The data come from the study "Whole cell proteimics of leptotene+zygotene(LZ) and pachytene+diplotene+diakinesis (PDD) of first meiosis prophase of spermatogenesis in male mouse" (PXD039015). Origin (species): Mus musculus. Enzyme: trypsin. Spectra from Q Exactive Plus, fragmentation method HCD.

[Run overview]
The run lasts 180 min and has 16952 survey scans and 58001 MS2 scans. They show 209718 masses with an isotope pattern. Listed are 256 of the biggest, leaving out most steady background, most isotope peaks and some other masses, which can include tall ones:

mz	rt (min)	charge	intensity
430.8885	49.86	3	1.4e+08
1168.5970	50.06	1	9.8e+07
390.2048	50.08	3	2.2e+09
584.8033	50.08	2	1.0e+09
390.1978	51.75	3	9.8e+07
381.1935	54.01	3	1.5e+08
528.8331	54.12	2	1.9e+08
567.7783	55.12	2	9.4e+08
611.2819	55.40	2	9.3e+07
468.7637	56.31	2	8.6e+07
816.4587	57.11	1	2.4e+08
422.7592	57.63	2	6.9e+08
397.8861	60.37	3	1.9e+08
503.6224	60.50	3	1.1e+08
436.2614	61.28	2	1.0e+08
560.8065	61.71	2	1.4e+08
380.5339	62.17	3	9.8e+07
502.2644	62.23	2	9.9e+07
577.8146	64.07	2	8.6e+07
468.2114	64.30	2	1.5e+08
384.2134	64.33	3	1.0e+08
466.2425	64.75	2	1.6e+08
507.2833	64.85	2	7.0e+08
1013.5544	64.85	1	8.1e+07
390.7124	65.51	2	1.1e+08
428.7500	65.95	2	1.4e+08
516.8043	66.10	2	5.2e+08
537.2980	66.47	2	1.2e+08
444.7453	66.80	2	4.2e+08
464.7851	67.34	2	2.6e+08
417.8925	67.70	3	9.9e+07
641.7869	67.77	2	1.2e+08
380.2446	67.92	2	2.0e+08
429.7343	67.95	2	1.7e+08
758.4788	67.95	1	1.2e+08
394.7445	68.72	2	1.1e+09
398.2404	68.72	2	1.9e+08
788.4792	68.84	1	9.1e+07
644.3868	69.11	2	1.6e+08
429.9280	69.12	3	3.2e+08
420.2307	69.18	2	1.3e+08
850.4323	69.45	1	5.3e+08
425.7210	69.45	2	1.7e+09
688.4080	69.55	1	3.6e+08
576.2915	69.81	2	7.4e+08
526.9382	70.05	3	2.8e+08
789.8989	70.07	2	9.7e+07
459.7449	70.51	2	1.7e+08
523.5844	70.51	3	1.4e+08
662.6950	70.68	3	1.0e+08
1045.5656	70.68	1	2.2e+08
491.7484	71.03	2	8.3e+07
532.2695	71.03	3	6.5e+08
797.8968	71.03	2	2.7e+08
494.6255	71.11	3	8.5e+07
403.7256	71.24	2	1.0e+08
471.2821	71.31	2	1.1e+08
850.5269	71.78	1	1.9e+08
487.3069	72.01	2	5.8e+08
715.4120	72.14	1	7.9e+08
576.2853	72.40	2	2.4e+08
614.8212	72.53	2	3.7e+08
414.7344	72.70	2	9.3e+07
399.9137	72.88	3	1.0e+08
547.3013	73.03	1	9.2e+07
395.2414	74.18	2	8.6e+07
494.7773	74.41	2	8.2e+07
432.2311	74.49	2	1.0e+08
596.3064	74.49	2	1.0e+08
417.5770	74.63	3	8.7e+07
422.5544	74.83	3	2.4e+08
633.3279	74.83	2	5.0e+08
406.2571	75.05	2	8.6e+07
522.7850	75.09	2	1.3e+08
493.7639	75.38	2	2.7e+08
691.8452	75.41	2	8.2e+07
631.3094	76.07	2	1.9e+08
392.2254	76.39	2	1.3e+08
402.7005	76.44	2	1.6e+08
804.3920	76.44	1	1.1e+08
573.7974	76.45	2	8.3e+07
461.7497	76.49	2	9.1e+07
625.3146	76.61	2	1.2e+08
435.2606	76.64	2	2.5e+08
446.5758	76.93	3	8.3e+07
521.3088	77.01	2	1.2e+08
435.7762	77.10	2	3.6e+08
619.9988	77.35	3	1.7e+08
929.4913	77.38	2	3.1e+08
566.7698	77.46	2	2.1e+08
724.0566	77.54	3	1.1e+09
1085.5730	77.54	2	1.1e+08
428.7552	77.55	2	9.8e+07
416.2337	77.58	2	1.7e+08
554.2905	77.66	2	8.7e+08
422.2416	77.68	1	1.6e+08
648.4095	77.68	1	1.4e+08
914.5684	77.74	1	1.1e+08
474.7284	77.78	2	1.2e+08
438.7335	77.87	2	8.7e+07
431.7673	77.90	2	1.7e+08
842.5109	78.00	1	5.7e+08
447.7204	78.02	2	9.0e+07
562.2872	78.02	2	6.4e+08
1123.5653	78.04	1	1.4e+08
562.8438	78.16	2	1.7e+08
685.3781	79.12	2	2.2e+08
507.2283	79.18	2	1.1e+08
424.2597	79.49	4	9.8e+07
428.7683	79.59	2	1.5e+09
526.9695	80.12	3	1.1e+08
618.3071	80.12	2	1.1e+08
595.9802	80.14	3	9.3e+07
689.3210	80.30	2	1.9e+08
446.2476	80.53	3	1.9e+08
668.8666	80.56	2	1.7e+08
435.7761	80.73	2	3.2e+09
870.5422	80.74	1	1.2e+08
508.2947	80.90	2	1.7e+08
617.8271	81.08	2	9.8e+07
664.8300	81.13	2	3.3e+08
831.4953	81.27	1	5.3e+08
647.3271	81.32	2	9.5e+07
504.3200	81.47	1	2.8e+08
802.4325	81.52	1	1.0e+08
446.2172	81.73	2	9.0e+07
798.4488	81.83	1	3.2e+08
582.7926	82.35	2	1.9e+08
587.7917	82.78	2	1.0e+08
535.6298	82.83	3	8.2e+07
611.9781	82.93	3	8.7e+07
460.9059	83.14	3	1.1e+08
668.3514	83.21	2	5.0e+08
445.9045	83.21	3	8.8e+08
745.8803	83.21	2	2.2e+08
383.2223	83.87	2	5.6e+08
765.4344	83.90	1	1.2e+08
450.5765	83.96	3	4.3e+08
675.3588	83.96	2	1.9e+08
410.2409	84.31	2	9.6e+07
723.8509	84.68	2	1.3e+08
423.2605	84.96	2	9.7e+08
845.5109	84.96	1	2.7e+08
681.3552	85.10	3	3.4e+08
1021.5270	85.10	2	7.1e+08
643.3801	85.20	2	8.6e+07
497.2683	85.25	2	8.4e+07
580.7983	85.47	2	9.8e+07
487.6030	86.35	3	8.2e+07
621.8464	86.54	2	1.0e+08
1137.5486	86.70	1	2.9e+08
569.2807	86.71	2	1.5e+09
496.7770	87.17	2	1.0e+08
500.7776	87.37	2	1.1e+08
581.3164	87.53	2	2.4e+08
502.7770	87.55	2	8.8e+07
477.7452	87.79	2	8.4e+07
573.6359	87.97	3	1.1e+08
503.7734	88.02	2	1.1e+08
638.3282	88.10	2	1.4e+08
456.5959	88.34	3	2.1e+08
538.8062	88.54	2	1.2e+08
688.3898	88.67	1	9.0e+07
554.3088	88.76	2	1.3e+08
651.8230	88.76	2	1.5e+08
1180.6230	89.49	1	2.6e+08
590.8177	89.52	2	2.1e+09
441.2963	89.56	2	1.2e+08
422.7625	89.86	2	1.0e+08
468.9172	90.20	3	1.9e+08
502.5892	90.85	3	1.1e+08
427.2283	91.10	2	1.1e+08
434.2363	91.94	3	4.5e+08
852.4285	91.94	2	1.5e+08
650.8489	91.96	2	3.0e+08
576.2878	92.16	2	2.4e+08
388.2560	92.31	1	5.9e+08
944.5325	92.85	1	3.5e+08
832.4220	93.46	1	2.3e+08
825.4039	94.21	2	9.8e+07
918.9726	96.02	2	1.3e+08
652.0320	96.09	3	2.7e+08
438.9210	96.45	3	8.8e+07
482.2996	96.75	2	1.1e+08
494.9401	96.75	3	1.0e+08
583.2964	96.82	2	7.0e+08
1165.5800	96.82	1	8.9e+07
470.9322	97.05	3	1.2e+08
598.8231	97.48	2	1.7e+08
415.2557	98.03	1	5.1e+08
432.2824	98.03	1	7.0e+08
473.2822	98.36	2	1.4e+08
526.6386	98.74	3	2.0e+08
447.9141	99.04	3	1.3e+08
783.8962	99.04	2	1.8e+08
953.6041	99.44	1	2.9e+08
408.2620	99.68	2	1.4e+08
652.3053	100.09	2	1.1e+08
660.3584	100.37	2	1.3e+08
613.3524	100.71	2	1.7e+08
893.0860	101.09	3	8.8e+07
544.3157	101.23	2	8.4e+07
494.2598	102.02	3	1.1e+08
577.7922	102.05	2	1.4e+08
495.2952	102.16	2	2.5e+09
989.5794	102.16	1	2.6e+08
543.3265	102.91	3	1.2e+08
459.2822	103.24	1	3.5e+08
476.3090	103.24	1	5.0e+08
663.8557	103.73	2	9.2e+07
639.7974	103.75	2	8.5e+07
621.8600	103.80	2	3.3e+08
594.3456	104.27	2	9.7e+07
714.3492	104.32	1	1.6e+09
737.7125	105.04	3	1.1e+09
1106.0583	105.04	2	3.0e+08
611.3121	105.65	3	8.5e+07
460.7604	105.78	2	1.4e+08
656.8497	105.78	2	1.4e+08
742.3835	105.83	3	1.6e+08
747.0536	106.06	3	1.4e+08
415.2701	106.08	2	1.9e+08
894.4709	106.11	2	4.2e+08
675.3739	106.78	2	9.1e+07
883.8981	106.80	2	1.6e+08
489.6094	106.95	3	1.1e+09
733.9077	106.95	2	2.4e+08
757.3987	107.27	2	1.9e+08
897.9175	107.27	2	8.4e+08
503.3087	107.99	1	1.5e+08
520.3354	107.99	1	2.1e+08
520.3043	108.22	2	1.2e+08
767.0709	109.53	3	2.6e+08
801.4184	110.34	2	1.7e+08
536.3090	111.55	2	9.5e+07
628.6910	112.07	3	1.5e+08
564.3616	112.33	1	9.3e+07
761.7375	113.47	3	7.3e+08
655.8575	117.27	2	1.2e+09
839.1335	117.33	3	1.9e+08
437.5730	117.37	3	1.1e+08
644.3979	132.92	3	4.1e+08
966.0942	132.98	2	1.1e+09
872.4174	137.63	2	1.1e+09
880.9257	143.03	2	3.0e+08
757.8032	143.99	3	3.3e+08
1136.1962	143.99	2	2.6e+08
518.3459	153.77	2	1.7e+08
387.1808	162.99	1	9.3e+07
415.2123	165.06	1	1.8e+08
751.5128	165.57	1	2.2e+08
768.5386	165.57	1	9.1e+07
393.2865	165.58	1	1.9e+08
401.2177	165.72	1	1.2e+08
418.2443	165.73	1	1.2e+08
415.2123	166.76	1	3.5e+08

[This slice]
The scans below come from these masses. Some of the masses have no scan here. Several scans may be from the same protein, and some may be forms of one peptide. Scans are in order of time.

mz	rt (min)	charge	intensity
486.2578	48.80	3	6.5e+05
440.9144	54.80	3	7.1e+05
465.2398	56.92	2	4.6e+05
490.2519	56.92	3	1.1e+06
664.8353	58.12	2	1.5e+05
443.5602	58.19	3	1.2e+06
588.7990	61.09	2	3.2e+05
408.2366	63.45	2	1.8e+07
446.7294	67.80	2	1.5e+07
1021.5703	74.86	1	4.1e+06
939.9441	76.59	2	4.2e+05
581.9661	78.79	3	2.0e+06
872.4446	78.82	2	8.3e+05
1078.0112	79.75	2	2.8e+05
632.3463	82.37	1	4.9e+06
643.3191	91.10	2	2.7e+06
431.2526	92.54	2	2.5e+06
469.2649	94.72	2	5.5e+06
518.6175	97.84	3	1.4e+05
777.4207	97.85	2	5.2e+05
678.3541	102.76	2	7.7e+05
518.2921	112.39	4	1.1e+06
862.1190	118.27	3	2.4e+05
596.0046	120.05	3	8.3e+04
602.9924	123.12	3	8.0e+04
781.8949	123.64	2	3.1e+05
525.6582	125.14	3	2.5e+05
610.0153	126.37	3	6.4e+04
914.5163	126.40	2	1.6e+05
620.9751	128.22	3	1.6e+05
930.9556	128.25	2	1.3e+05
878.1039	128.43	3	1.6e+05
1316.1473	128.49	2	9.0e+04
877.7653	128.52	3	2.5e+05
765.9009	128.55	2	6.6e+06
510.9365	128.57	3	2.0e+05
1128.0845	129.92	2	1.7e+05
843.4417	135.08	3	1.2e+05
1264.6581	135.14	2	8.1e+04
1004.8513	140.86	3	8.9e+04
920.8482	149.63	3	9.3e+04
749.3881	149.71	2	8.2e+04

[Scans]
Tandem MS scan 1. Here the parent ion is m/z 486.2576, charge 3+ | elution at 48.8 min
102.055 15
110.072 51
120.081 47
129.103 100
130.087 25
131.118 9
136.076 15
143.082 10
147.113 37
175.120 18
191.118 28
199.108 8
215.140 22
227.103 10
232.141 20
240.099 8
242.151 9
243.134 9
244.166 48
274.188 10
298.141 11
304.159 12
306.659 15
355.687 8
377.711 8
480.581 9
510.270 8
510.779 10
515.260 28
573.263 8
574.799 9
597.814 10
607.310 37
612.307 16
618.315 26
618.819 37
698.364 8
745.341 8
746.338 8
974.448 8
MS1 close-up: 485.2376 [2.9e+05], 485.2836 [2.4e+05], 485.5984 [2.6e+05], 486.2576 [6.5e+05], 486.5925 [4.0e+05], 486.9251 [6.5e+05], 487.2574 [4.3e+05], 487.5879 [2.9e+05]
Best match: KQQTLNHPEAYK 60%
Fragment assignments:
102.055 → immonium E
110.072 → immonium H
129.103 → y1-H2O
130.087 → y1-NH3
136.076 → immonium Y
147.113 → y1
298.141 → internal-PEA
304.159 → y5++
480.581 → prec-NH3+++
607.310 → y5

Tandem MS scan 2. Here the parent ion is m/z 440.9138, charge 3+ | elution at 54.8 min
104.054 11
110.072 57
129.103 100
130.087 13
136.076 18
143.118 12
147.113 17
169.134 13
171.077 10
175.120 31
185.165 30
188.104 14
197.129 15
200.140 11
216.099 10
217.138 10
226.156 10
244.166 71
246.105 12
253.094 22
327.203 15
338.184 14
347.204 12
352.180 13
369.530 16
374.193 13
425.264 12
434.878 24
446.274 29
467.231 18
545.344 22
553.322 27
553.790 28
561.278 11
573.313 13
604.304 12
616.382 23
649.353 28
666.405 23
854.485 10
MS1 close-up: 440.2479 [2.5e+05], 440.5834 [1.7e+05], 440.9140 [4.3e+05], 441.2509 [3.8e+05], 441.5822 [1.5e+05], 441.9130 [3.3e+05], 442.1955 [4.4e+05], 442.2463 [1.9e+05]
Best match: AKLMEVSADKTK 90%
Fragment assignments:
104.054 → immonium M
129.103 → y1-H2O
130.087 → y1-NH3
147.113 → y1
200.140 → b2
573.313 → b5
649.353 → y6

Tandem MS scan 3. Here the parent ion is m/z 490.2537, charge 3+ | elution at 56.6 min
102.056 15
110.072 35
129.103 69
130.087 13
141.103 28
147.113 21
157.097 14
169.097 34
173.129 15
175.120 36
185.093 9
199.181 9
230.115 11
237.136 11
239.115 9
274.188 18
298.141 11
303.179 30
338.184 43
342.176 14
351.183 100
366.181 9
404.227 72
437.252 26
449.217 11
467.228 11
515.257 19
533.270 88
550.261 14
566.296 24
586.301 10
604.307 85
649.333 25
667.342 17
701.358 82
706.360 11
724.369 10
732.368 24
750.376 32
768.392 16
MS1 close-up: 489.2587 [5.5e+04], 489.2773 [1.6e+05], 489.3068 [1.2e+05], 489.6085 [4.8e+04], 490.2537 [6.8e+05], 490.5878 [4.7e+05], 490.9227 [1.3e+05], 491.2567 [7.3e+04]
Best match: VTHVETTPAETGAR 99%
Fragment assignments:
102.056 → immonium E
110.072 → immonium H
141.103 → internal-PA-CO
169.097 → internal-PA
173.129 → a2
175.120 → y1
230.115 → internal-TGA
237.136 → internal-HV
239.115 → internal-TH
298.141 → internal-PAE
303.179 → y3
338.184 → b3
342.176 → y7-H2O++
351.183 → y7++
366.181 → internal-HVE
404.227 → y4
437.252 → b4
467.228 → internal-THVE
515.257 → y5-H2O
533.270 → y5
566.296 → b5
586.301 → y6-H2O
604.307 → y6
649.333 → b6-H2O
667.342 → b6
701.358 → y7
750.376 → b7-H2O
768.392 → b7

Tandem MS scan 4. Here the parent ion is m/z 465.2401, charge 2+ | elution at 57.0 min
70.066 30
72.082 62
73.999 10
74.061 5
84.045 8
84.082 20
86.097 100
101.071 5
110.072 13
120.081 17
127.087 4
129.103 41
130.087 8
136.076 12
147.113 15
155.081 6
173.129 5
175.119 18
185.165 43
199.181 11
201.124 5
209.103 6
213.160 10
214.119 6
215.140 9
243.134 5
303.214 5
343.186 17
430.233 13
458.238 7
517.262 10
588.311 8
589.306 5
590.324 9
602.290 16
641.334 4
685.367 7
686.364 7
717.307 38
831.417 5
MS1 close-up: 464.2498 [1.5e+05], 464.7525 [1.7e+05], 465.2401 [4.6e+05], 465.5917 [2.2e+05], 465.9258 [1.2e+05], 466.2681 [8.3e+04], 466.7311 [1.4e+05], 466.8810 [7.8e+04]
Best match: VIDGSPADR 98%
Fragment assignments:
70.066 → immonium P
72.082 → immonium V
86.097 → immonium L/I
175.119 → y1
185.165 → a2
213.160 → b2
458.238 → y4
602.290 → y6

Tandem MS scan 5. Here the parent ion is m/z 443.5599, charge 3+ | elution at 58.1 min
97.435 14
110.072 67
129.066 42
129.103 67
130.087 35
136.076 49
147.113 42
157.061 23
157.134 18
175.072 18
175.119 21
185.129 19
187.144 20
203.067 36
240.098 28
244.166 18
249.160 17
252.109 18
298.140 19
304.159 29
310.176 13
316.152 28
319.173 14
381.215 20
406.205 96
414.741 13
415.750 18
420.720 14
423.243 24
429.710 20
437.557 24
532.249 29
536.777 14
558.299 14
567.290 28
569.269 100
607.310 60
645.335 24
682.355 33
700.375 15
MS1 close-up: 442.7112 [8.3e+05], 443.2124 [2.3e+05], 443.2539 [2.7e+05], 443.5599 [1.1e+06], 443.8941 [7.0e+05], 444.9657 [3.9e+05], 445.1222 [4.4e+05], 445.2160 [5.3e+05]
Best match: QQTLNHPEAYK 99%
Fragment assignments:
110.072 → immonium H
129.103 → y1-H2O
130.087 → y1-NH3
136.076 → immonium Y
147.113 → y1
240.098 → b2-NH3
298.140 → internal-PEA
304.159 → y5++
310.176 → y2
381.215 → y3
429.710 → y7++
437.557 → prec-H2O+++
536.777 → y9++
567.290 → b5-H2O
607.310 → y5
Probably mixed in: SDLYSSGR, charge 2, m/z 442.71; its peaks: y1 175.119, b2 203.067, b3 316.152, y3 319.173, y4 406.205, y5 569.269, y6 682.355

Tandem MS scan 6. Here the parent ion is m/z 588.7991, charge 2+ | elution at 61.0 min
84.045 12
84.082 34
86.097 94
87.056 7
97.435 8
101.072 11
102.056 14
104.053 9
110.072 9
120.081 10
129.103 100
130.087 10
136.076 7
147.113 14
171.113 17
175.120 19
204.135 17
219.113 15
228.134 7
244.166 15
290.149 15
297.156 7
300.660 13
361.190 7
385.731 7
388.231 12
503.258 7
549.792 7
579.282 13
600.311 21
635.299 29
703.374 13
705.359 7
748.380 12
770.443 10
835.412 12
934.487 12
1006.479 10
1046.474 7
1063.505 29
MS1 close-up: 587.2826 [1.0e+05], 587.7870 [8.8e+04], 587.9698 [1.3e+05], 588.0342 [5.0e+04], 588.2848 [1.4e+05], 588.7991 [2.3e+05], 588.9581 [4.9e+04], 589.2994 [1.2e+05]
Best match: IGGNSLSNTEGK 99%
Fragment assignments:
84.045 → immonium E-H2O
84.082 → immonium K-NH3
86.097 → immonium L/I
87.056 → immonium N
102.056 → immonium E
129.103 → y1-H2O
130.087 → y1-NH3
147.113 → y1
171.113 → b2
204.135 → y2
228.134 → b3
635.299 → y6
748.380 → y7
835.412 → y8
1006.479 → y10
1046.474 → y11-NH3
1063.505 → y11

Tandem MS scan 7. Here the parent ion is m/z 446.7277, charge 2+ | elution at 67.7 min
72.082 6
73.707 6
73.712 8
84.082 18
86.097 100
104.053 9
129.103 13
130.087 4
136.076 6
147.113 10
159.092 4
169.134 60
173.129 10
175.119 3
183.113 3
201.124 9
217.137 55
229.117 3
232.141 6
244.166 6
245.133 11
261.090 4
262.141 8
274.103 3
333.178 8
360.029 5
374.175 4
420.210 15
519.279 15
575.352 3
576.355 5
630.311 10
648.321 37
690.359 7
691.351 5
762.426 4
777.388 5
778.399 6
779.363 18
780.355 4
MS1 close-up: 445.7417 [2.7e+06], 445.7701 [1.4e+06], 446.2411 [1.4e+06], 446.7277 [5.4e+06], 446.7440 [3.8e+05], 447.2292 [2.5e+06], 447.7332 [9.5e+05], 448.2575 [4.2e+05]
Best match: LMEVSADK 99%
Fragment assignments:
72.082 → immonium V
84.082 → immonium K-NH3
86.097 → immonium L/I
104.053 → immonium M
129.103 → y1-H2O
130.087 → y1-NH3
147.113 → y1
201.124 → internal-EV-CO
217.137 → a2
229.117 → internal-EV
245.133 → b2
261.090 → internal-ME
262.141 → y2
274.103 → internal-SAD
333.178 → y3
374.175 → b3
420.210 → y4
519.279 → y5
630.311 → y6-H2O
648.321 → y6
779.363 → y7

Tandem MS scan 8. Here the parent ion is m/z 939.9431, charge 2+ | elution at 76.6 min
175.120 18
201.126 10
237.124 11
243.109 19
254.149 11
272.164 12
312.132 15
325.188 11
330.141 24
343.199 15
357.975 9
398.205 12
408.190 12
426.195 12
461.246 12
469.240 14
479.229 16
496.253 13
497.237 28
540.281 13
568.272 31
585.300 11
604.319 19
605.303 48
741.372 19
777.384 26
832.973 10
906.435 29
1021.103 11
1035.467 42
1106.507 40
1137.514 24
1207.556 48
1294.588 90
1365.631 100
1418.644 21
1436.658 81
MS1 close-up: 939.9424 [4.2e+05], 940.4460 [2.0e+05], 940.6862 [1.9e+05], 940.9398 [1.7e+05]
Best match: AGNSLAASTAEETAGSAQSR 99%
Fragment assignments:
175.120 → y1
201.126 → internal-SL
243.109 → b3
312.132 → b4-H2O
330.141 → b4
343.199 → internal-SLAA
426.195 → b5-NH3
461.246 → y4
496.253 → b6-H2O
497.237 → b6-NH3
568.272 → b7-NH3
585.300 → b7
605.303 → y6
777.384 → y8
906.435 → y9
1035.467 → y10
1106.507 → y11
1207.556 → y12
1294.588 → y13
1365.631 → y14
1418.644 → b16
1436.658 → y15

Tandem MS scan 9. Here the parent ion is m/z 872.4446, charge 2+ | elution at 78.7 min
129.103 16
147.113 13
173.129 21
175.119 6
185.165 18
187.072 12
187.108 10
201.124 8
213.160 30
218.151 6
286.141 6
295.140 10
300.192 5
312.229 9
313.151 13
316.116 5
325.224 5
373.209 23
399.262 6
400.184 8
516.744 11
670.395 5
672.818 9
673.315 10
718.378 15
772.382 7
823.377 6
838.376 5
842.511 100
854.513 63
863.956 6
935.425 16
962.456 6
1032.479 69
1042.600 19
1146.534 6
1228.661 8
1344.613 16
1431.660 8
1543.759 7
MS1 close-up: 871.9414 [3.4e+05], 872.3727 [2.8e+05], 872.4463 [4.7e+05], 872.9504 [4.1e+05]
Best match: TVGEEGEPVKPFTPEK 90%
Fragment assignments:
129.103 → y1-H2O
147.113 → y1
173.129 → a2
201.124 → b2
373.209 → y3
718.378 → y6
772.382 → y14++
1042.600 → y9
1228.661 → y11
1543.759 → y14

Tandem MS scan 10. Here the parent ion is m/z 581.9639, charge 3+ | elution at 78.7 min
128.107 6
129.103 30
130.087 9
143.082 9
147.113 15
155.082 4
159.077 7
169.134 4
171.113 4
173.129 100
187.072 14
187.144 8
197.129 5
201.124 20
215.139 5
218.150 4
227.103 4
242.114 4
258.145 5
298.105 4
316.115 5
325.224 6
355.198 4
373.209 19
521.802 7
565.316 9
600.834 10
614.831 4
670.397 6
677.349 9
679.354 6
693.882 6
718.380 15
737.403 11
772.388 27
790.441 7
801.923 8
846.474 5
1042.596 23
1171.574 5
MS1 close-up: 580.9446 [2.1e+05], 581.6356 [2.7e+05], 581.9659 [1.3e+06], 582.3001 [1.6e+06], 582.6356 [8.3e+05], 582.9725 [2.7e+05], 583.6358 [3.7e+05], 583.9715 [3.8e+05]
Same neutral mass as scan 9, in a different charge state and at about the same time. The peaks in common include scan 9's b2, y1, y3, y6, y9 and y14++.
Best match: TVGEEGEPVKPFTPEK 90%
Fragment assignments:
129.103 → y1-H2O
130.087 → y1-NH3
147.113 → y1
159.077 → internal-GE-CO
169.134 → internal-PV-CO
173.129 → a2
187.072 → internal-GE
197.129 → internal-PV
201.124 → b2
227.103 → internal-EP
258.145 → b3
298.105 → internal-GEE-H2O
316.115 → internal-GEE
325.224 → internal-PVK
355.198 → y3-H2O
373.209 → y3
521.802 → y9++
614.831 → y11++
670.397 → internal-PVKPFT
679.354 → y12++
718.380 → y6
772.388 → y14++
846.474 → y7
1042.596 → y9

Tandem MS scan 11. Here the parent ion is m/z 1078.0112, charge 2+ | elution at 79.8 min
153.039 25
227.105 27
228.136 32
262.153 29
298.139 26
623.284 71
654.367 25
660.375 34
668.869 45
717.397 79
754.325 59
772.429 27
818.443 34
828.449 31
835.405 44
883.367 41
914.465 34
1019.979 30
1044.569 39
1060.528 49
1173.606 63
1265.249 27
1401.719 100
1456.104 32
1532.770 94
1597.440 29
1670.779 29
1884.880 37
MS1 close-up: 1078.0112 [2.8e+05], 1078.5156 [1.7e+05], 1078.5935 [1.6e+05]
Best match: VQEEHMEVEQAQGPSLTSR 99%
Fragment assignments:
228.136 → b2
262.153 → y2
623.284 → b5
660.375 → y6
717.397 → y7
754.325 → b6
835.405 → y15++
883.367 → b7
1019.979 → y18-NH3++
1173.606 → y11
1401.719 → y13

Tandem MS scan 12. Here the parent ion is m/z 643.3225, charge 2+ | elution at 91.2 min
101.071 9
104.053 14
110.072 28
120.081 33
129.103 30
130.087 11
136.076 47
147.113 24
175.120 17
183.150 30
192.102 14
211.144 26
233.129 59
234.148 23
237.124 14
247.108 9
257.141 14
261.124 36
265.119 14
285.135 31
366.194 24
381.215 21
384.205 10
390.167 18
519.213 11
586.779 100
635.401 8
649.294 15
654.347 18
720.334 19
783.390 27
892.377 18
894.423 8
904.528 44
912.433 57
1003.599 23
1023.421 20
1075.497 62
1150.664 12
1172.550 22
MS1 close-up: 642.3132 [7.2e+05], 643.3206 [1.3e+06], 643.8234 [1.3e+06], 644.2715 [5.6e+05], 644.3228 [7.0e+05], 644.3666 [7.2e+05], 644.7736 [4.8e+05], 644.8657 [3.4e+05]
Best match: IPYEESSVFSK 99%
Fragment assignments:
120.081 → immonium F
129.103 → y1-H2O
130.087 → y1-NH3
136.076 → immonium Y
147.113 → y1
183.150 → a2
211.144 → b2
233.129 → internal-PY-CO
234.148 → y2
261.124 → internal-PY
381.215 → y3
390.167 → internal-PYE
519.213 → internal-PYEE
586.779 → y10++
654.347 → y6
783.390 → y7
894.423 → y8-H2O
912.433 → y8
1075.497 → y9
1172.550 → y10
Probably mixed in: YTMGDAPDFDR, charge 2, m/z 644.27; its peaks: y1 175.120, b2 265.119, y5 649.294, y6 720.334, y8 892.377, y9 1023.421

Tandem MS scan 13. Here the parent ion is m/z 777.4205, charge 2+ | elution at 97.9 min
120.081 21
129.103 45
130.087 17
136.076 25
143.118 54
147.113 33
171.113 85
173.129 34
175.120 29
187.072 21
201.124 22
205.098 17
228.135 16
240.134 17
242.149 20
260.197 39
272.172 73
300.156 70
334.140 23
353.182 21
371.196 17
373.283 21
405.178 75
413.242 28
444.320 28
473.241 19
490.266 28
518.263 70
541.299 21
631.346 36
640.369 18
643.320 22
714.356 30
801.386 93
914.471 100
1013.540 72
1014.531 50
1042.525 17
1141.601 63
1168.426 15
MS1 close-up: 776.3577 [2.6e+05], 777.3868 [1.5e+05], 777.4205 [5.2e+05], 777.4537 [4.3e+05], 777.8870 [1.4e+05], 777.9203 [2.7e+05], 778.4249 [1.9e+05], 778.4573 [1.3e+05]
Best match: AVELQVLSANGAEPR 99%
Fragment assignments:
143.118 → a2
171.113 → b2
173.129 → internal-LS-CO
175.120 → y1
201.124 → internal-LS
228.135 → internal-QV
242.149 → internal-LQ
272.172 → y2
300.156 → b3
353.182 → internal-ELQ-H2O
371.196 → internal-ELQ
413.242 → b4
541.299 → b5
640.369 → b6
643.320 → y6
714.356 → y7
801.386 → y8
914.471 → y9
1013.540 → y10
1141.601 → y11

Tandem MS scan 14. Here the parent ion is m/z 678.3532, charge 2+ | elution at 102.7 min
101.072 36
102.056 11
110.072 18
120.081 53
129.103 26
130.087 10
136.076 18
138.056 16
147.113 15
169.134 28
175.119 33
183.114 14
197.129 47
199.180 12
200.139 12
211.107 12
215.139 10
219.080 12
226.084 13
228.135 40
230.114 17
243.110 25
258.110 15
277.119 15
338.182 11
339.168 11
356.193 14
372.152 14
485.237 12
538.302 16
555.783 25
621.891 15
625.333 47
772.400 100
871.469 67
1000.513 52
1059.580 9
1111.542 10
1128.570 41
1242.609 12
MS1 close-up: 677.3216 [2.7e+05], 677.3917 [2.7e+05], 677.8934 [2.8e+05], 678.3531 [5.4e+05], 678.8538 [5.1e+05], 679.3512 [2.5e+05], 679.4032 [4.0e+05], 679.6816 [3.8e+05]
Best match: INQEVFSSLYR 99%
Fragment assignments:
101.072 → immonium Q
102.056 → immonium E
120.081 → immonium F
136.076 → immonium Y
175.119 → y1
200.139 → a2
211.107 → b2-NH3
228.135 → b2
230.114 → internal-QE-CO
243.110 → internal-NQ
258.110 → internal-QE
338.182 → y2
339.168 → b3-NH3
356.193 → b3
372.152 → internal-NQE
485.237 → b4
538.302 → y4
555.783 → y9-H2O++
625.333 → y5
772.400 → y6
871.469 → y7
1000.513 → y8
1111.542 → y9-NH3
1128.570 → y9
1242.609 → y10

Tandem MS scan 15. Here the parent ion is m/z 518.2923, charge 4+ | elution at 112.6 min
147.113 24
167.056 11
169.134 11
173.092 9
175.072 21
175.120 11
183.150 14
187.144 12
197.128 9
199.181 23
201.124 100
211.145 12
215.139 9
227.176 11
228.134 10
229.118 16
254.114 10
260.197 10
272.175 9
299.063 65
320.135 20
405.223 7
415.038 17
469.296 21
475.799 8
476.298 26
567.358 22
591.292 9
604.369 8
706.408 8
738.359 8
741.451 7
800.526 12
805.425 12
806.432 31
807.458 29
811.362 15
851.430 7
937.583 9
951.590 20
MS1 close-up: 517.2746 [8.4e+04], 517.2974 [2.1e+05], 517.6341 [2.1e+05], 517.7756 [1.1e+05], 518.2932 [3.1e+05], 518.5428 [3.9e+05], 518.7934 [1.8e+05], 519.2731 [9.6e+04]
Best match: DSEQHGGLIPVHSLNLLLK 90%
Fragment assignments:
147.113 → y1
175.072 → a2
187.144 → y3++
260.197 → y2
469.296 → y8++
567.358 → y10++
800.526 → y7
937.583 → y8

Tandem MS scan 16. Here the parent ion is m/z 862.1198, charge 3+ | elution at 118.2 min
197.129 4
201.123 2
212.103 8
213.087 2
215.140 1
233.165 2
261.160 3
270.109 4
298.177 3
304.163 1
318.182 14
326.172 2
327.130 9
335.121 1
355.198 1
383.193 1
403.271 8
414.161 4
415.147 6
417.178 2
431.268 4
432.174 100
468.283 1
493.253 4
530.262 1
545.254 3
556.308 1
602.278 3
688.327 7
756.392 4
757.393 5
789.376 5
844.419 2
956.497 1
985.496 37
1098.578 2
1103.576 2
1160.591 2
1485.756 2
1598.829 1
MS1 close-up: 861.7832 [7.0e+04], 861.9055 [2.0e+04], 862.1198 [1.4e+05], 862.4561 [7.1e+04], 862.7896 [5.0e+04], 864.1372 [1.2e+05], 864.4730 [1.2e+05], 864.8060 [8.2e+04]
Best match: AEKQEAVSLFGPDLIPVTPASEER isolated at M+1 90%
Fragment assignments:
270.109 → internal-GPD
298.177 → internal-PVT
304.163 → y2
318.182 → internal-LFG
326.172 → internal-PDL
383.193 → internal-GPDL
417.178 → internal-FGPD
493.253 → y9++
688.327 → y6
756.392 → b7
757.393 → b7 isotope
789.376 → y7
956.497 → b9
985.496 → y9
1098.578 → y10
1103.576 → b10
1160.591 → b11
1485.756 → b14
1598.829 → b15

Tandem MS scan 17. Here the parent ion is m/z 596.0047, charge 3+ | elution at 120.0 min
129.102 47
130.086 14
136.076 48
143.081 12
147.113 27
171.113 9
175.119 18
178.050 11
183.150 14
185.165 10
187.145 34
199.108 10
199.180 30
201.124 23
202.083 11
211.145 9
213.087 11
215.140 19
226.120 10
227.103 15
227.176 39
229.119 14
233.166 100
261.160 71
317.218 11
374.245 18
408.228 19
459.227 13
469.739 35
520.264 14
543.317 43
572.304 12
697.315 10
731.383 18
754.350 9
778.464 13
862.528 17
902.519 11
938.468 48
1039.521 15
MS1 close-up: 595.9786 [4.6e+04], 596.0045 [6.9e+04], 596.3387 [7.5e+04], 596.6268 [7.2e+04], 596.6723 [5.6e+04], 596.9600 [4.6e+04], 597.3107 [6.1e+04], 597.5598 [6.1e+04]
Best match: LFFILLTPANHSVADK 90%
Fragment assignments:
129.102 → y1-H2O
130.086 → y1-NH3
147.113 → y1
233.166 → a2
261.160 → b2
374.245 → internal-FIL
408.228 → b3
469.739 → y9++
520.264 → y10++
938.468 → y9
1039.521 → y10

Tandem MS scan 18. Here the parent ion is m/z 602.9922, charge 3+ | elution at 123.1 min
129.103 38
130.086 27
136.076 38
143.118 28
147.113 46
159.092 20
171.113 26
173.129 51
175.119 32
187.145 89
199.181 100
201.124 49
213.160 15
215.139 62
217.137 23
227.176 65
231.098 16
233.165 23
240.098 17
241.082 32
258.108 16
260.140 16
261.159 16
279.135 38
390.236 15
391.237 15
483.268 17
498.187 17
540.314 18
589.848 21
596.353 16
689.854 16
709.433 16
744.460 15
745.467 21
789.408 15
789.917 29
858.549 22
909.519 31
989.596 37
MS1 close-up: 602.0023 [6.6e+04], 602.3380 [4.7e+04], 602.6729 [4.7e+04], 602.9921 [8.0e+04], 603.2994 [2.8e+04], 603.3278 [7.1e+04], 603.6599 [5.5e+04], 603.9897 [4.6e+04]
Best match: EEEQLVAVEALIHAAGK 90%
Fragment assignments:
129.103 → y1-H2O
130.086 → y1-NH3
147.113 → y1
231.098 → a2
241.082 → b2-H2O
483.268 → y5
498.187 → b4-H2O
540.314 → y11++
589.848 → y12++
596.353 → y6
709.433 → y7
909.519 → y9

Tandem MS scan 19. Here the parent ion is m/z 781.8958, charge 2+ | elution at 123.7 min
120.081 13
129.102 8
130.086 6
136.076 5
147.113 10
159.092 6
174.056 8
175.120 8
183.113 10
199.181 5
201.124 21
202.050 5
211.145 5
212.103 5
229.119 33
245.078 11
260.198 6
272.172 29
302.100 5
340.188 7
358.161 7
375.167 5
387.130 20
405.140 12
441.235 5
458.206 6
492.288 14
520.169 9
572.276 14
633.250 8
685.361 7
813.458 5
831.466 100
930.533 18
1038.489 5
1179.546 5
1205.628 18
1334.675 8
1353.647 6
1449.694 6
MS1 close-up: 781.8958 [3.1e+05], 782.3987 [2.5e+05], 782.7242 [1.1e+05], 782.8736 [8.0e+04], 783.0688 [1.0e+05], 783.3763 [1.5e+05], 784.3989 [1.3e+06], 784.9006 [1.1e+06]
Best match: LDEGW[Dioxidation]VPLETMIK 90%
Fragment assignments:
129.102 → y1-H2O
130.086 → y1-NH3
147.113 → y1
159.092 → immonium W
201.124 → a2
211.145 → internal-PL
229.119 → b2
245.078 → internal-DE
260.198 → y2
302.100 → internal-DEG
340.188 → internal-PLE
358.161 → b3
375.167 → internal-GW[Dioxidation]V
387.130 → internal-EGW[Dioxidation]-H2O
405.140 → internal-EGW[Dioxidation]
441.235 → internal-PLET
492.288 → y4
520.169 → internal-DEGW[Dioxidation]
572.276 → internal-PLETM
633.250 → b5
685.361 → internal-PLETMI
813.458 → y7-H2O
831.466 → y7
930.533 → y8
1205.628 → y10
1334.675 → y11
1449.694 → y12

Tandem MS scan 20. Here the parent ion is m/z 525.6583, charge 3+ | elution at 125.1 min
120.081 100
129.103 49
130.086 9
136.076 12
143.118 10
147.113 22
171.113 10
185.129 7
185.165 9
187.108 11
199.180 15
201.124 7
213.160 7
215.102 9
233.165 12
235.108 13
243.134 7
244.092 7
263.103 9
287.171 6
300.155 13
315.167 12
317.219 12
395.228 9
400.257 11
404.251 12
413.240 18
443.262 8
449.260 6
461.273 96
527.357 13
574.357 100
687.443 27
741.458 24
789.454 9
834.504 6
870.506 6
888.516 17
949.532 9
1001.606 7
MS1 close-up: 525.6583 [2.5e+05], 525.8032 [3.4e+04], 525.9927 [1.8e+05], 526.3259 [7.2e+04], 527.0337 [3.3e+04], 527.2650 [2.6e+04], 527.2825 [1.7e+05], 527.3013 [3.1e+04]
Best match: VKSVLVDFLIGSGLK 99%
Fragment assignments:
120.081 → immonium F
129.103 → y1-H2O
130.086 → y1-NH3
143.118 → internal-IG-CO
147.113 → y1
171.113 → internal-IG
185.165 → internal-VL-CO
187.108 → internal-SV
213.160 → internal-VL
215.102 → internal-VD
235.108 → internal-DF-CO
263.103 → internal-DF
315.167 → internal-IGSG
317.219 → y3
404.251 → y4
443.262 → y5-H2O
461.273 → y5
527.357 → b5
574.357 → y6
687.443 → y7
741.458 → b7
834.504 → y8
870.506 → b8-H2O
888.516 → b8
949.532 → y9
1001.606 → b9

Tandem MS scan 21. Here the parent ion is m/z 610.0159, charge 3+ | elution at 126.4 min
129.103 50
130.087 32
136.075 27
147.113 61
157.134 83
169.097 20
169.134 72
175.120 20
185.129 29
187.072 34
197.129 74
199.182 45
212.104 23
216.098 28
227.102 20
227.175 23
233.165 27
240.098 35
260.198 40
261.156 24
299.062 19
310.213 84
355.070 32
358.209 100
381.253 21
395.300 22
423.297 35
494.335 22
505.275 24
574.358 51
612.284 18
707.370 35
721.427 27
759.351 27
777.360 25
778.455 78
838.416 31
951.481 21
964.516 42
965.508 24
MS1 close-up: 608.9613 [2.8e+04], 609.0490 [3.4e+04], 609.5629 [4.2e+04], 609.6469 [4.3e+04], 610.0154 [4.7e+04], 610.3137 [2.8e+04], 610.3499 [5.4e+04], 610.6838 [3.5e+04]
Best match: ALPVLIEQGEGFSQVLK 99%
Fragment assignments:
129.103 → y1-H2O
130.087 → y1-NH3
147.113 → y1
157.134 → a2
185.129 → b2
260.198 → y2
310.213 → internal-LPV
381.253 → b4
423.297 → internal-LPVL
494.335 → b5
574.358 → y5
721.427 → y6
778.455 → y7
964.516 → y9

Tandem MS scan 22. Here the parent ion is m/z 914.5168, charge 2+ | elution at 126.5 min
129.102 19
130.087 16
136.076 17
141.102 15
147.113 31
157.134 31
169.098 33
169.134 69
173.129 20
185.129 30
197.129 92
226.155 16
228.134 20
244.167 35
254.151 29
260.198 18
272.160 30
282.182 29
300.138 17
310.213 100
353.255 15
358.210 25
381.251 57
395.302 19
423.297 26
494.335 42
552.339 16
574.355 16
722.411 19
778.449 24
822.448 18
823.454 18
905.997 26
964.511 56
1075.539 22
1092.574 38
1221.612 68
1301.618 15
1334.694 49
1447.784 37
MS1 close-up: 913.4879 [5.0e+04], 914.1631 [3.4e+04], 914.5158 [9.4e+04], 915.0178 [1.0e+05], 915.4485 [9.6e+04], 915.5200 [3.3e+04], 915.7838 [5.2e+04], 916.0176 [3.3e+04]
The same neutral mass as scan 21, at another charge and at about the same time. Recurring here: that scan's b2, b4, b5, y1, y2, y5, y7 and y9.
Best match: ALPVLIEQGEGFSQVLK 99%
Fragment assignments:
129.102 → y1-H2O
130.087 → y1-NH3
147.113 → y1
157.134 → a2
169.134 → internal-PV-CO
185.129 → b2
197.129 → internal-PV
228.134 → internal-QV
260.198 → y2
282.182 → b3
310.213 → internal-LPV
353.255 → a4
381.251 → b4
423.297 → internal-LPVL
494.335 → b5
552.339 → internal-PVLIE
574.355 → y5
778.449 → y7
822.448 → y15++
905.997 → prec-NH3++
964.511 → y9
1075.539 → y10-NH3
1092.574 → y10
1221.612 → y11
1334.694 → y12
1447.784 → y13

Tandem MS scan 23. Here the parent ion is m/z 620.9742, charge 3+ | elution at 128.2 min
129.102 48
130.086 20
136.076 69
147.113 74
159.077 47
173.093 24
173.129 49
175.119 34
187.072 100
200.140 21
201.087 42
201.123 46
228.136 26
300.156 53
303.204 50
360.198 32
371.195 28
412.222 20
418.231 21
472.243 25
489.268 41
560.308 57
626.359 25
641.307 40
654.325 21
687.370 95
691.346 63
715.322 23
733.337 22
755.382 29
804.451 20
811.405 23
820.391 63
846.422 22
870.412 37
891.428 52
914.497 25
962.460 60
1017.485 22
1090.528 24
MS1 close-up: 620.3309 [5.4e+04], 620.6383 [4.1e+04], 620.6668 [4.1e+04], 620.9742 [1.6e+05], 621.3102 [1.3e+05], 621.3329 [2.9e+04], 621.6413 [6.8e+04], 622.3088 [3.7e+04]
Best match: DALAEATVQAAEMAADGVK 99%
Fragment assignments:
129.102 → y1-H2O
130.086 → y1-NH3
147.113 → y1
159.077 → a2
173.093 → internal-AT
173.129 → internal-TV-CO
187.072 → b2
200.140 → internal-VQ-CO
201.087 → internal-AE
201.123 → internal-TV
228.136 → internal-VQ
300.156 → b3
303.204 → y3
371.195 → b4
418.231 → y4
472.243 → y5-NH3
489.268 → y5
560.308 → y6
691.346 → y7
820.391 → y8
891.428 → y9
962.460 → y10
1090.528 → y11

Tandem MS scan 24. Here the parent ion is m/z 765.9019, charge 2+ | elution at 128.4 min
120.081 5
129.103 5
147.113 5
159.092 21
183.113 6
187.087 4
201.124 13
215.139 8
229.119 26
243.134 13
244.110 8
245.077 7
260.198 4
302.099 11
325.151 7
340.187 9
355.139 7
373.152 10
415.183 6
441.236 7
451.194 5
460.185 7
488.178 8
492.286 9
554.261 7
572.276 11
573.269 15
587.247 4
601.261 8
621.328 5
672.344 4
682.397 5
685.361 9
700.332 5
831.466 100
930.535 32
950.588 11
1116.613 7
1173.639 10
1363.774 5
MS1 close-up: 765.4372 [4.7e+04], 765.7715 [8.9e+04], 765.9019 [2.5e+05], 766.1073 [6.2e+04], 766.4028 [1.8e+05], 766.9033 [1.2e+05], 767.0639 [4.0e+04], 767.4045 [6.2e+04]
Relative to scan 19, this peptide measures about 31.99 Da lighter. The peaks in common include scan 19's b2, y1, y2, y4, y7 and y8. Shifted by that mass: scan 19's b5 to 601.261, y10 to 1173.639.
Best match: LDEGWVPLETMIK 99%
Fragment assignments:
129.103 → y1-H2O
147.113 → y1
159.092 → immonium W
201.124 → a2
215.139 → internal-LE-CO
229.119 → b2
243.134 → internal-LE
244.110 → internal-GW
245.077 → internal-DE
260.198 → y2
302.099 → internal-DEG
340.187 → internal-PLE
355.139 → internal-EGW-H2O
373.152 → internal-EGW
415.183 → b4
441.236 → internal-PLET
488.178 → internal-DEGW
492.286 → y4
572.276 → internal-PLETM
573.269 → a5
601.261 → b5
621.328 → y5
685.361 → internal-PLETMI
700.332 → b6
831.466 → y7
930.535 → y8
1116.613 → y9
1173.639 → y10

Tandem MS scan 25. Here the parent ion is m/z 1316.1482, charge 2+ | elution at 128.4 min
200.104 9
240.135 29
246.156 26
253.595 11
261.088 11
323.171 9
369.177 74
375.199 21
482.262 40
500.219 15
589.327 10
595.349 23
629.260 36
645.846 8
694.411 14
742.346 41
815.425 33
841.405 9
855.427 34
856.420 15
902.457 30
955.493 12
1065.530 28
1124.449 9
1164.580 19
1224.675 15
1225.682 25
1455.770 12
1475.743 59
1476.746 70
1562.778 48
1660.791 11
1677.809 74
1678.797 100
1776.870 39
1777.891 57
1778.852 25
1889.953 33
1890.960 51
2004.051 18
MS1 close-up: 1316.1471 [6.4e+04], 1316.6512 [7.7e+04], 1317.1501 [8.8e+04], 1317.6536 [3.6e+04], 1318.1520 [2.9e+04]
Best match: MEPAAEILVDSPDVVYSPETIEAR 99%
Fragment assignments:
240.135 → internal-PAA
246.156 → y2
261.088 → b2
369.177 → internal-EPAA
375.199 → y3
482.262 → internal-PAAEI
500.219 → b5
589.327 → y5
595.349 → internal-PAAEIL
629.260 → b6
742.346 → b7
815.425 → y7
855.427 → b8
902.457 → y8
1065.530 → y9
1164.580 → y10
1475.743 → y13
1476.746 → y13 isotope
1562.778 → y14
1660.791 → y15-NH3
1677.809 → y15
1776.870 → y16
1889.953 → y17
1890.960 → y17 isotope

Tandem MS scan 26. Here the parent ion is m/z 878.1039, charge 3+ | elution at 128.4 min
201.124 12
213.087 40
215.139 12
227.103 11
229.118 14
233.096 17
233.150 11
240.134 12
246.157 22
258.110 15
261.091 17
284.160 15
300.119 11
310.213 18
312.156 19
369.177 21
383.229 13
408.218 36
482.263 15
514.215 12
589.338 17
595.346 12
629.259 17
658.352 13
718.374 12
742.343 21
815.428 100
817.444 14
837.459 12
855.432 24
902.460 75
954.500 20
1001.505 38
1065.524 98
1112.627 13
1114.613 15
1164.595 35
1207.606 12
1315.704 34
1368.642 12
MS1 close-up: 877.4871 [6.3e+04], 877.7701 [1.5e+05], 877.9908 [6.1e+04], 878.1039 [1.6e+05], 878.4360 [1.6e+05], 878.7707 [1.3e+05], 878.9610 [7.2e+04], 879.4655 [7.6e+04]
Best match: MEPAAEILVDSPDVVYSPETIEAR isolated at M+1 99%
Fragment assignments:
213.087 → internal-PD
215.139 → internal-TI
227.103 → internal-EP
233.096 → a2
240.134 → internal-PAA
246.157 → y2
261.091 → b2
300.119 → internal-DSP
312.156 → internal-PDV
369.177 → internal-EPAA
408.218 → y7++
482.263 → internal-PAAEI
589.338 → y5
595.346 → internal-PAAEIL
629.259 → b6
718.374 → y6
742.343 → b7
815.428 → y7
855.432 → b8
902.460 → y8
954.500 → b9
1065.524 → y9
1164.595 → y10
1368.642 → b13

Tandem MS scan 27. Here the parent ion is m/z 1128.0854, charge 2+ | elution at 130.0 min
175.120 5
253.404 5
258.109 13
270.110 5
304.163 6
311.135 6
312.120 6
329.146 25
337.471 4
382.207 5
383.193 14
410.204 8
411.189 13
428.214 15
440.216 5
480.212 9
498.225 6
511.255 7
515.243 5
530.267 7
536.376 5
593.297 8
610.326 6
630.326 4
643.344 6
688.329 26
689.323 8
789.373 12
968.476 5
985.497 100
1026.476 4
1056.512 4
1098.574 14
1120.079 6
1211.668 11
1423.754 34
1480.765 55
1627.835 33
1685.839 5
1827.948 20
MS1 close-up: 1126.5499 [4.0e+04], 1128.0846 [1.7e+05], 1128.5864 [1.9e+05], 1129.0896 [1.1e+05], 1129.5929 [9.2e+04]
Best match: QEAVSLFGPDLIPVTPASEER 99%
Fragment assignments:
175.120 → y1
258.109 → b2
270.110 → internal-GPD
304.163 → y2
311.135 → b3-H2O
312.120 → b3-NH3
329.146 → b3
383.193 → internal-GPDL
410.204 → b4-H2O
411.189 → b4-NH3
428.214 → b4
498.225 → b5-NH3
515.243 → b5
610.326 → b6-H2O
688.329 → y6
789.373 → y7
968.476 → y9-NH3
985.497 → y9
1098.574 → y10
1211.668 → y11
1423.754 → y13
1480.765 → y14
1627.835 → y15
1827.948 → y17

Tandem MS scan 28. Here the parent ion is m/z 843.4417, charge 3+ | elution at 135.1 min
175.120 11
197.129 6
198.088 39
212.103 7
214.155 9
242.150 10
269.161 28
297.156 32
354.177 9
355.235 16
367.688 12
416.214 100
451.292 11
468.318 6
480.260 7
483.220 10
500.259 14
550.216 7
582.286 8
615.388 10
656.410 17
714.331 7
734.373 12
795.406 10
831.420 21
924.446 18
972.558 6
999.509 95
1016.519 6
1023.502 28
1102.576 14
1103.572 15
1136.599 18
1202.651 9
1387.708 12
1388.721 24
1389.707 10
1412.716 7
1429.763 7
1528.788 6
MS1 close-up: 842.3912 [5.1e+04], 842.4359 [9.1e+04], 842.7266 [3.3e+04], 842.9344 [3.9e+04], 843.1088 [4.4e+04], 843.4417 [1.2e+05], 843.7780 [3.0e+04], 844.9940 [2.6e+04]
Best match: QLLLFPNSTVGDSGVPAPPSFPMR isolated at M+1 85%
Fragment assignments:
175.120 → y1
197.129 → internal-VP
212.103 → internal-PN
214.155 → a2
242.150 → b2
355.235 → b3
367.688 → y6++
416.214 → y7++
451.292 → b4-NH3
468.318 → b4
500.259 → y9++
615.388 → b5
734.373 → y6
831.420 → y7
999.509 → y9
1412.716 → b14-NH3

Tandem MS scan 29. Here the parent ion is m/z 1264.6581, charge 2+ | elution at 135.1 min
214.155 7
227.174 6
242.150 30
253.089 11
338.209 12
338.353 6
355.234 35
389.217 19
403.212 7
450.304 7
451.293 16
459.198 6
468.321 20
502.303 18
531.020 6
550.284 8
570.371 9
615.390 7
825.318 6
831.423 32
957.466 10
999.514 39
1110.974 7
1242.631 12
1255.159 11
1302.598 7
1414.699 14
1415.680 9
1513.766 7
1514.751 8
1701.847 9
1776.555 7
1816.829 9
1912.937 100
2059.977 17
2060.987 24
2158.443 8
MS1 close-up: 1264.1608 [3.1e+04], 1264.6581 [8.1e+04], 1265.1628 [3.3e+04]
Best match: QLLLFPNSTVGDSGVPAPPSFPMR isolated at M+1 98%
Fragment assignments:
214.155 → a2
242.150 → b2
338.209 → b3-NH3
355.234 → b3
403.212 → y3
450.304 → b4-H2O
451.293 → b4-NH3
468.321 → b4
550.284 → y4
615.390 → b5
831.423 → y7
999.514 → y9
1242.631 → y12
1255.159 → prec-H2O++
1414.699 → y14
1513.766 → y15
1701.847 → y17
1912.937 → y19
2059.977 → y20
2060.987 → y20 isotope

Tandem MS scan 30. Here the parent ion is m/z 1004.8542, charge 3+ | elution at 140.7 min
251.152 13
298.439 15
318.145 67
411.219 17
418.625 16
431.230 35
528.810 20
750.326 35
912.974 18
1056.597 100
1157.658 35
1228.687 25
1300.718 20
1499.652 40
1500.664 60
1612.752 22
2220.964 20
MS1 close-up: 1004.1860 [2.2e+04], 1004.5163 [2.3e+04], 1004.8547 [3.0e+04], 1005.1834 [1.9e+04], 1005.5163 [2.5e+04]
Best match: GYPLPDDSEDPVVDIVAATPVINGQSLTK isolated at M+2 90%
Fragment assignments:
318.145 → b3
431.230 → b4
528.810 → y10++
1056.597 → y10
1157.658 → y11
1228.687 → y12
1499.652 → b14
1500.664 → b14 isotope
1612.752 → b15

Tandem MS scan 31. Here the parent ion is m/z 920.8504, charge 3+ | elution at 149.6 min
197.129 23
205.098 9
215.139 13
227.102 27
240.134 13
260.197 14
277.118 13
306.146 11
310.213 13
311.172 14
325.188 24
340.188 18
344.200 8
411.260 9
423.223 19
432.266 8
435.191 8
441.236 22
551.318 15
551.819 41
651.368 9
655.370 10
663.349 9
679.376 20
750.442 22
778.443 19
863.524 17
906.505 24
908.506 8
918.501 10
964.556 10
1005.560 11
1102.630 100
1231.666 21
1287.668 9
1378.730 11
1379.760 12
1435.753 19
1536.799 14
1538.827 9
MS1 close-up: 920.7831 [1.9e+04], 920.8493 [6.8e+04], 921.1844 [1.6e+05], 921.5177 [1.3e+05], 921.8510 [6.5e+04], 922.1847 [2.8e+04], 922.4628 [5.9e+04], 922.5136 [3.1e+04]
Best match: LTPELTPLVLFTGFEPVQVQQYIK 99%
Fragment assignments:
197.129 → b2-H2O
205.098 → internal-GF
215.139 → b2
227.102 → internal-PE
260.197 → y2
277.118 → internal-FE
306.146 → internal-FTG
310.213 → internal-PLV
325.188 → internal-PVQ
340.188 → y5++
411.260 → internal-TPLV
423.223 → b4-H2O
441.236 → b4
551.318 → y4
551.819 → y9++
651.368 → internal-PELTPL
655.370 → b6
679.376 → y5
778.443 → y6
906.505 → y7
964.556 → b9
1005.560 → y8
1102.630 → y9
1231.666 → y10
1378.730 → y11
1435.753 → y12
1536.799 → y13

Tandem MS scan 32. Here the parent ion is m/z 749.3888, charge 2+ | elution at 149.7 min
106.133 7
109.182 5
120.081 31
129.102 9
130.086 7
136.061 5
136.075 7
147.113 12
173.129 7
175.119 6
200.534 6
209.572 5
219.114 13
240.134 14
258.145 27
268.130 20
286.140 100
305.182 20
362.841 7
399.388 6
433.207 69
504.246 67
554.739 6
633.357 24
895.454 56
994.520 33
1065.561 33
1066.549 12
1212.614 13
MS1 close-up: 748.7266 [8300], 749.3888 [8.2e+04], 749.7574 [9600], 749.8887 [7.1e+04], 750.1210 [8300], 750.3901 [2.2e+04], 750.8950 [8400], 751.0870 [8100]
Best match: [Formyl]-GSIFAVFDSIQSAK 90%
Fragment assignments:
120.081 → immonium F
129.102 → y1-H2O
130.086 → y1-NH3
147.113 → y1
219.114 → internal-FA
258.145 → a3
268.130 → b3-H2O
286.140 → b3
305.182 → y3
433.207 → b4
504.246 → b5
633.357 → y6
895.454 → y8
994.520 → y9
1065.561 → y10

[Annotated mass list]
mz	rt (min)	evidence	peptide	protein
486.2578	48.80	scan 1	KQQTLNHPEAYK (uncertain)	Znf326, if the peptide is right
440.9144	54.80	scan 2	AKLMEVSADKTK	Ssb
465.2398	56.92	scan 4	VIDGSPADR	Magi3
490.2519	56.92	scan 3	VTHVETTPAETGAR	Nsl1
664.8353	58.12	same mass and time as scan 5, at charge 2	QQTLNHPEAYK	Znf326
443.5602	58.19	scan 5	QQTLNHPEAYK	Znf326
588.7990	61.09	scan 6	IGGNSLSNTEGK	Magi3
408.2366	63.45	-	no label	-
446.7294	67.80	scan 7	LMEVSADK	Ssb
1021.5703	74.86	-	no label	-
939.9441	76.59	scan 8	AGNSLAASTAEETAGSAQSR	Lamb2
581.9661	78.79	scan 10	TVGEEGEPVKPFTPEK	Hspbap1
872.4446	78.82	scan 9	TVGEEGEPVKPFTPEK	Hspbap1
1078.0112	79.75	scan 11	VQEEHMEVEQAQGPSLTSR	Hspbap1
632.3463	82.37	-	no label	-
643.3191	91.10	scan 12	IPYEESSVFSK	Hspbap1
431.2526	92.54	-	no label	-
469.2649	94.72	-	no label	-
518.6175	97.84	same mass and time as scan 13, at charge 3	AVELQVLSANGAEPR	Hspbap1
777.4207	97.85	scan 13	AVELQVLSANGAEPR	Hspbap1
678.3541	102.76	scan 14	INQEVFSSLYR	Nsl1
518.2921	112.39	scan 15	DSEQHGGLIPVHSLNLLLK	Vps13a
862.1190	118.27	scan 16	AEKQEAVSLFGPDLIPVTPASEER isolated at M+1	Hspbap1
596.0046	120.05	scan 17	LFFILLTPANHSVADK	Vps13a
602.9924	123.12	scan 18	EEEQLVAVEALIHAAGK	Unc45a
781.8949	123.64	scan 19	LDEGW[Dioxidation]VPLETMIK	Ssb
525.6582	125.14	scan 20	VKSVLVDFLIGSGLK	Isyna1
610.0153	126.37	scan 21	ALPVLIEQGEGFSQVLK	Nsl1
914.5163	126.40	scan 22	ALPVLIEQGEGFSQVLK	Nsl1
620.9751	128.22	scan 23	DALAEATVQAAEMAADGVK	Vps13a
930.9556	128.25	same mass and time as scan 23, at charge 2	DALAEATVQAAEMAADGVK	Vps13a
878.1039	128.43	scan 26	MEPAAEILVDSPDVVYSPETIEAR isolated at M+1	Isyna1
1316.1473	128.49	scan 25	MEPAAEILVDSPDVVYSPETIEAR	Isyna1
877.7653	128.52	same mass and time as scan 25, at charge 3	MEPAAEILVDSPDVVYSPETIEAR	Isyna1
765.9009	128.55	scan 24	LDEGWVPLETMIK	Ssb
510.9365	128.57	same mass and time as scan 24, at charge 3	LDEGWVPLETMIK	Ssb
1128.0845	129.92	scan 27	QEAVSLFGPDLIPVTPASEER	Hspbap1
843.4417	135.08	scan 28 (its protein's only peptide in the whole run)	QLLLFPNSTVGDSGVPAPPSFPMR isolated at M+1	Raf1 (rests on one peptide)
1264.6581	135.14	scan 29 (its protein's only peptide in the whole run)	QLLLFPNSTVGDSGVPAPPSFPMR isolated at M+1	Raf1 (rests on one peptide)
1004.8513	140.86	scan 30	GYPLPDDSEDPVVDIVAATPVINGQSLTK isolated at M+2	Magi3
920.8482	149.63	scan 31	LTPELTPLVLFTGFEPVQVQQYIK	Paxip1
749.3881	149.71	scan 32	[Formyl]-GSIFAVFDSIQSAK	Ssb

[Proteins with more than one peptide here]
- Scans 2, 7, 19, 24 and 32: 4 peptides of Lupus La protein homolog (Ssb, P32067). These scans cover residues 42-54, 77-88 and 152-165 of its 415 residues.
- Scans 3, 14, 21 and 22: 3 peptides of Kinetochore-associated protein NSL1 homolog (Nsl1, Q8K305). These scans cover residues 190-206, 216-226 and 236-249 of its 281 residues.
- Scans 4, 6 and 30: 3 peptides of Membrane-associated guanylate kinase, WW and PDZ domain-containing protein 3 (Magi3, Q9EQJ9). These scans cover residues 496-524, 886-894 and 1294-1305 of its 1476 residues.
- Scans 9, 10, 11, 12, 13, 16 and 27: 6 peptides of HSPB1-associated protein 1 (Hspbap1, Q8BK58). These scans cover residues 17-32, 209-219 and 341-398 of its 483 residues.
- Scans 15, 17 and 23: 3 peptides of Intermembrane lipid transfer protein VPS13A (Vps13a, Q5H8C4). These scans cover residues 1176-1194, 1931-1946 and 2783-2801 of its 3166 residues.
- Scans 20, 25 and 26: 2 peptides of Inositol-3-phosphate synthase 1 (Isyna1, Q9JHU9). These scans cover residues 1-24 and 311-325 of its 557 residues.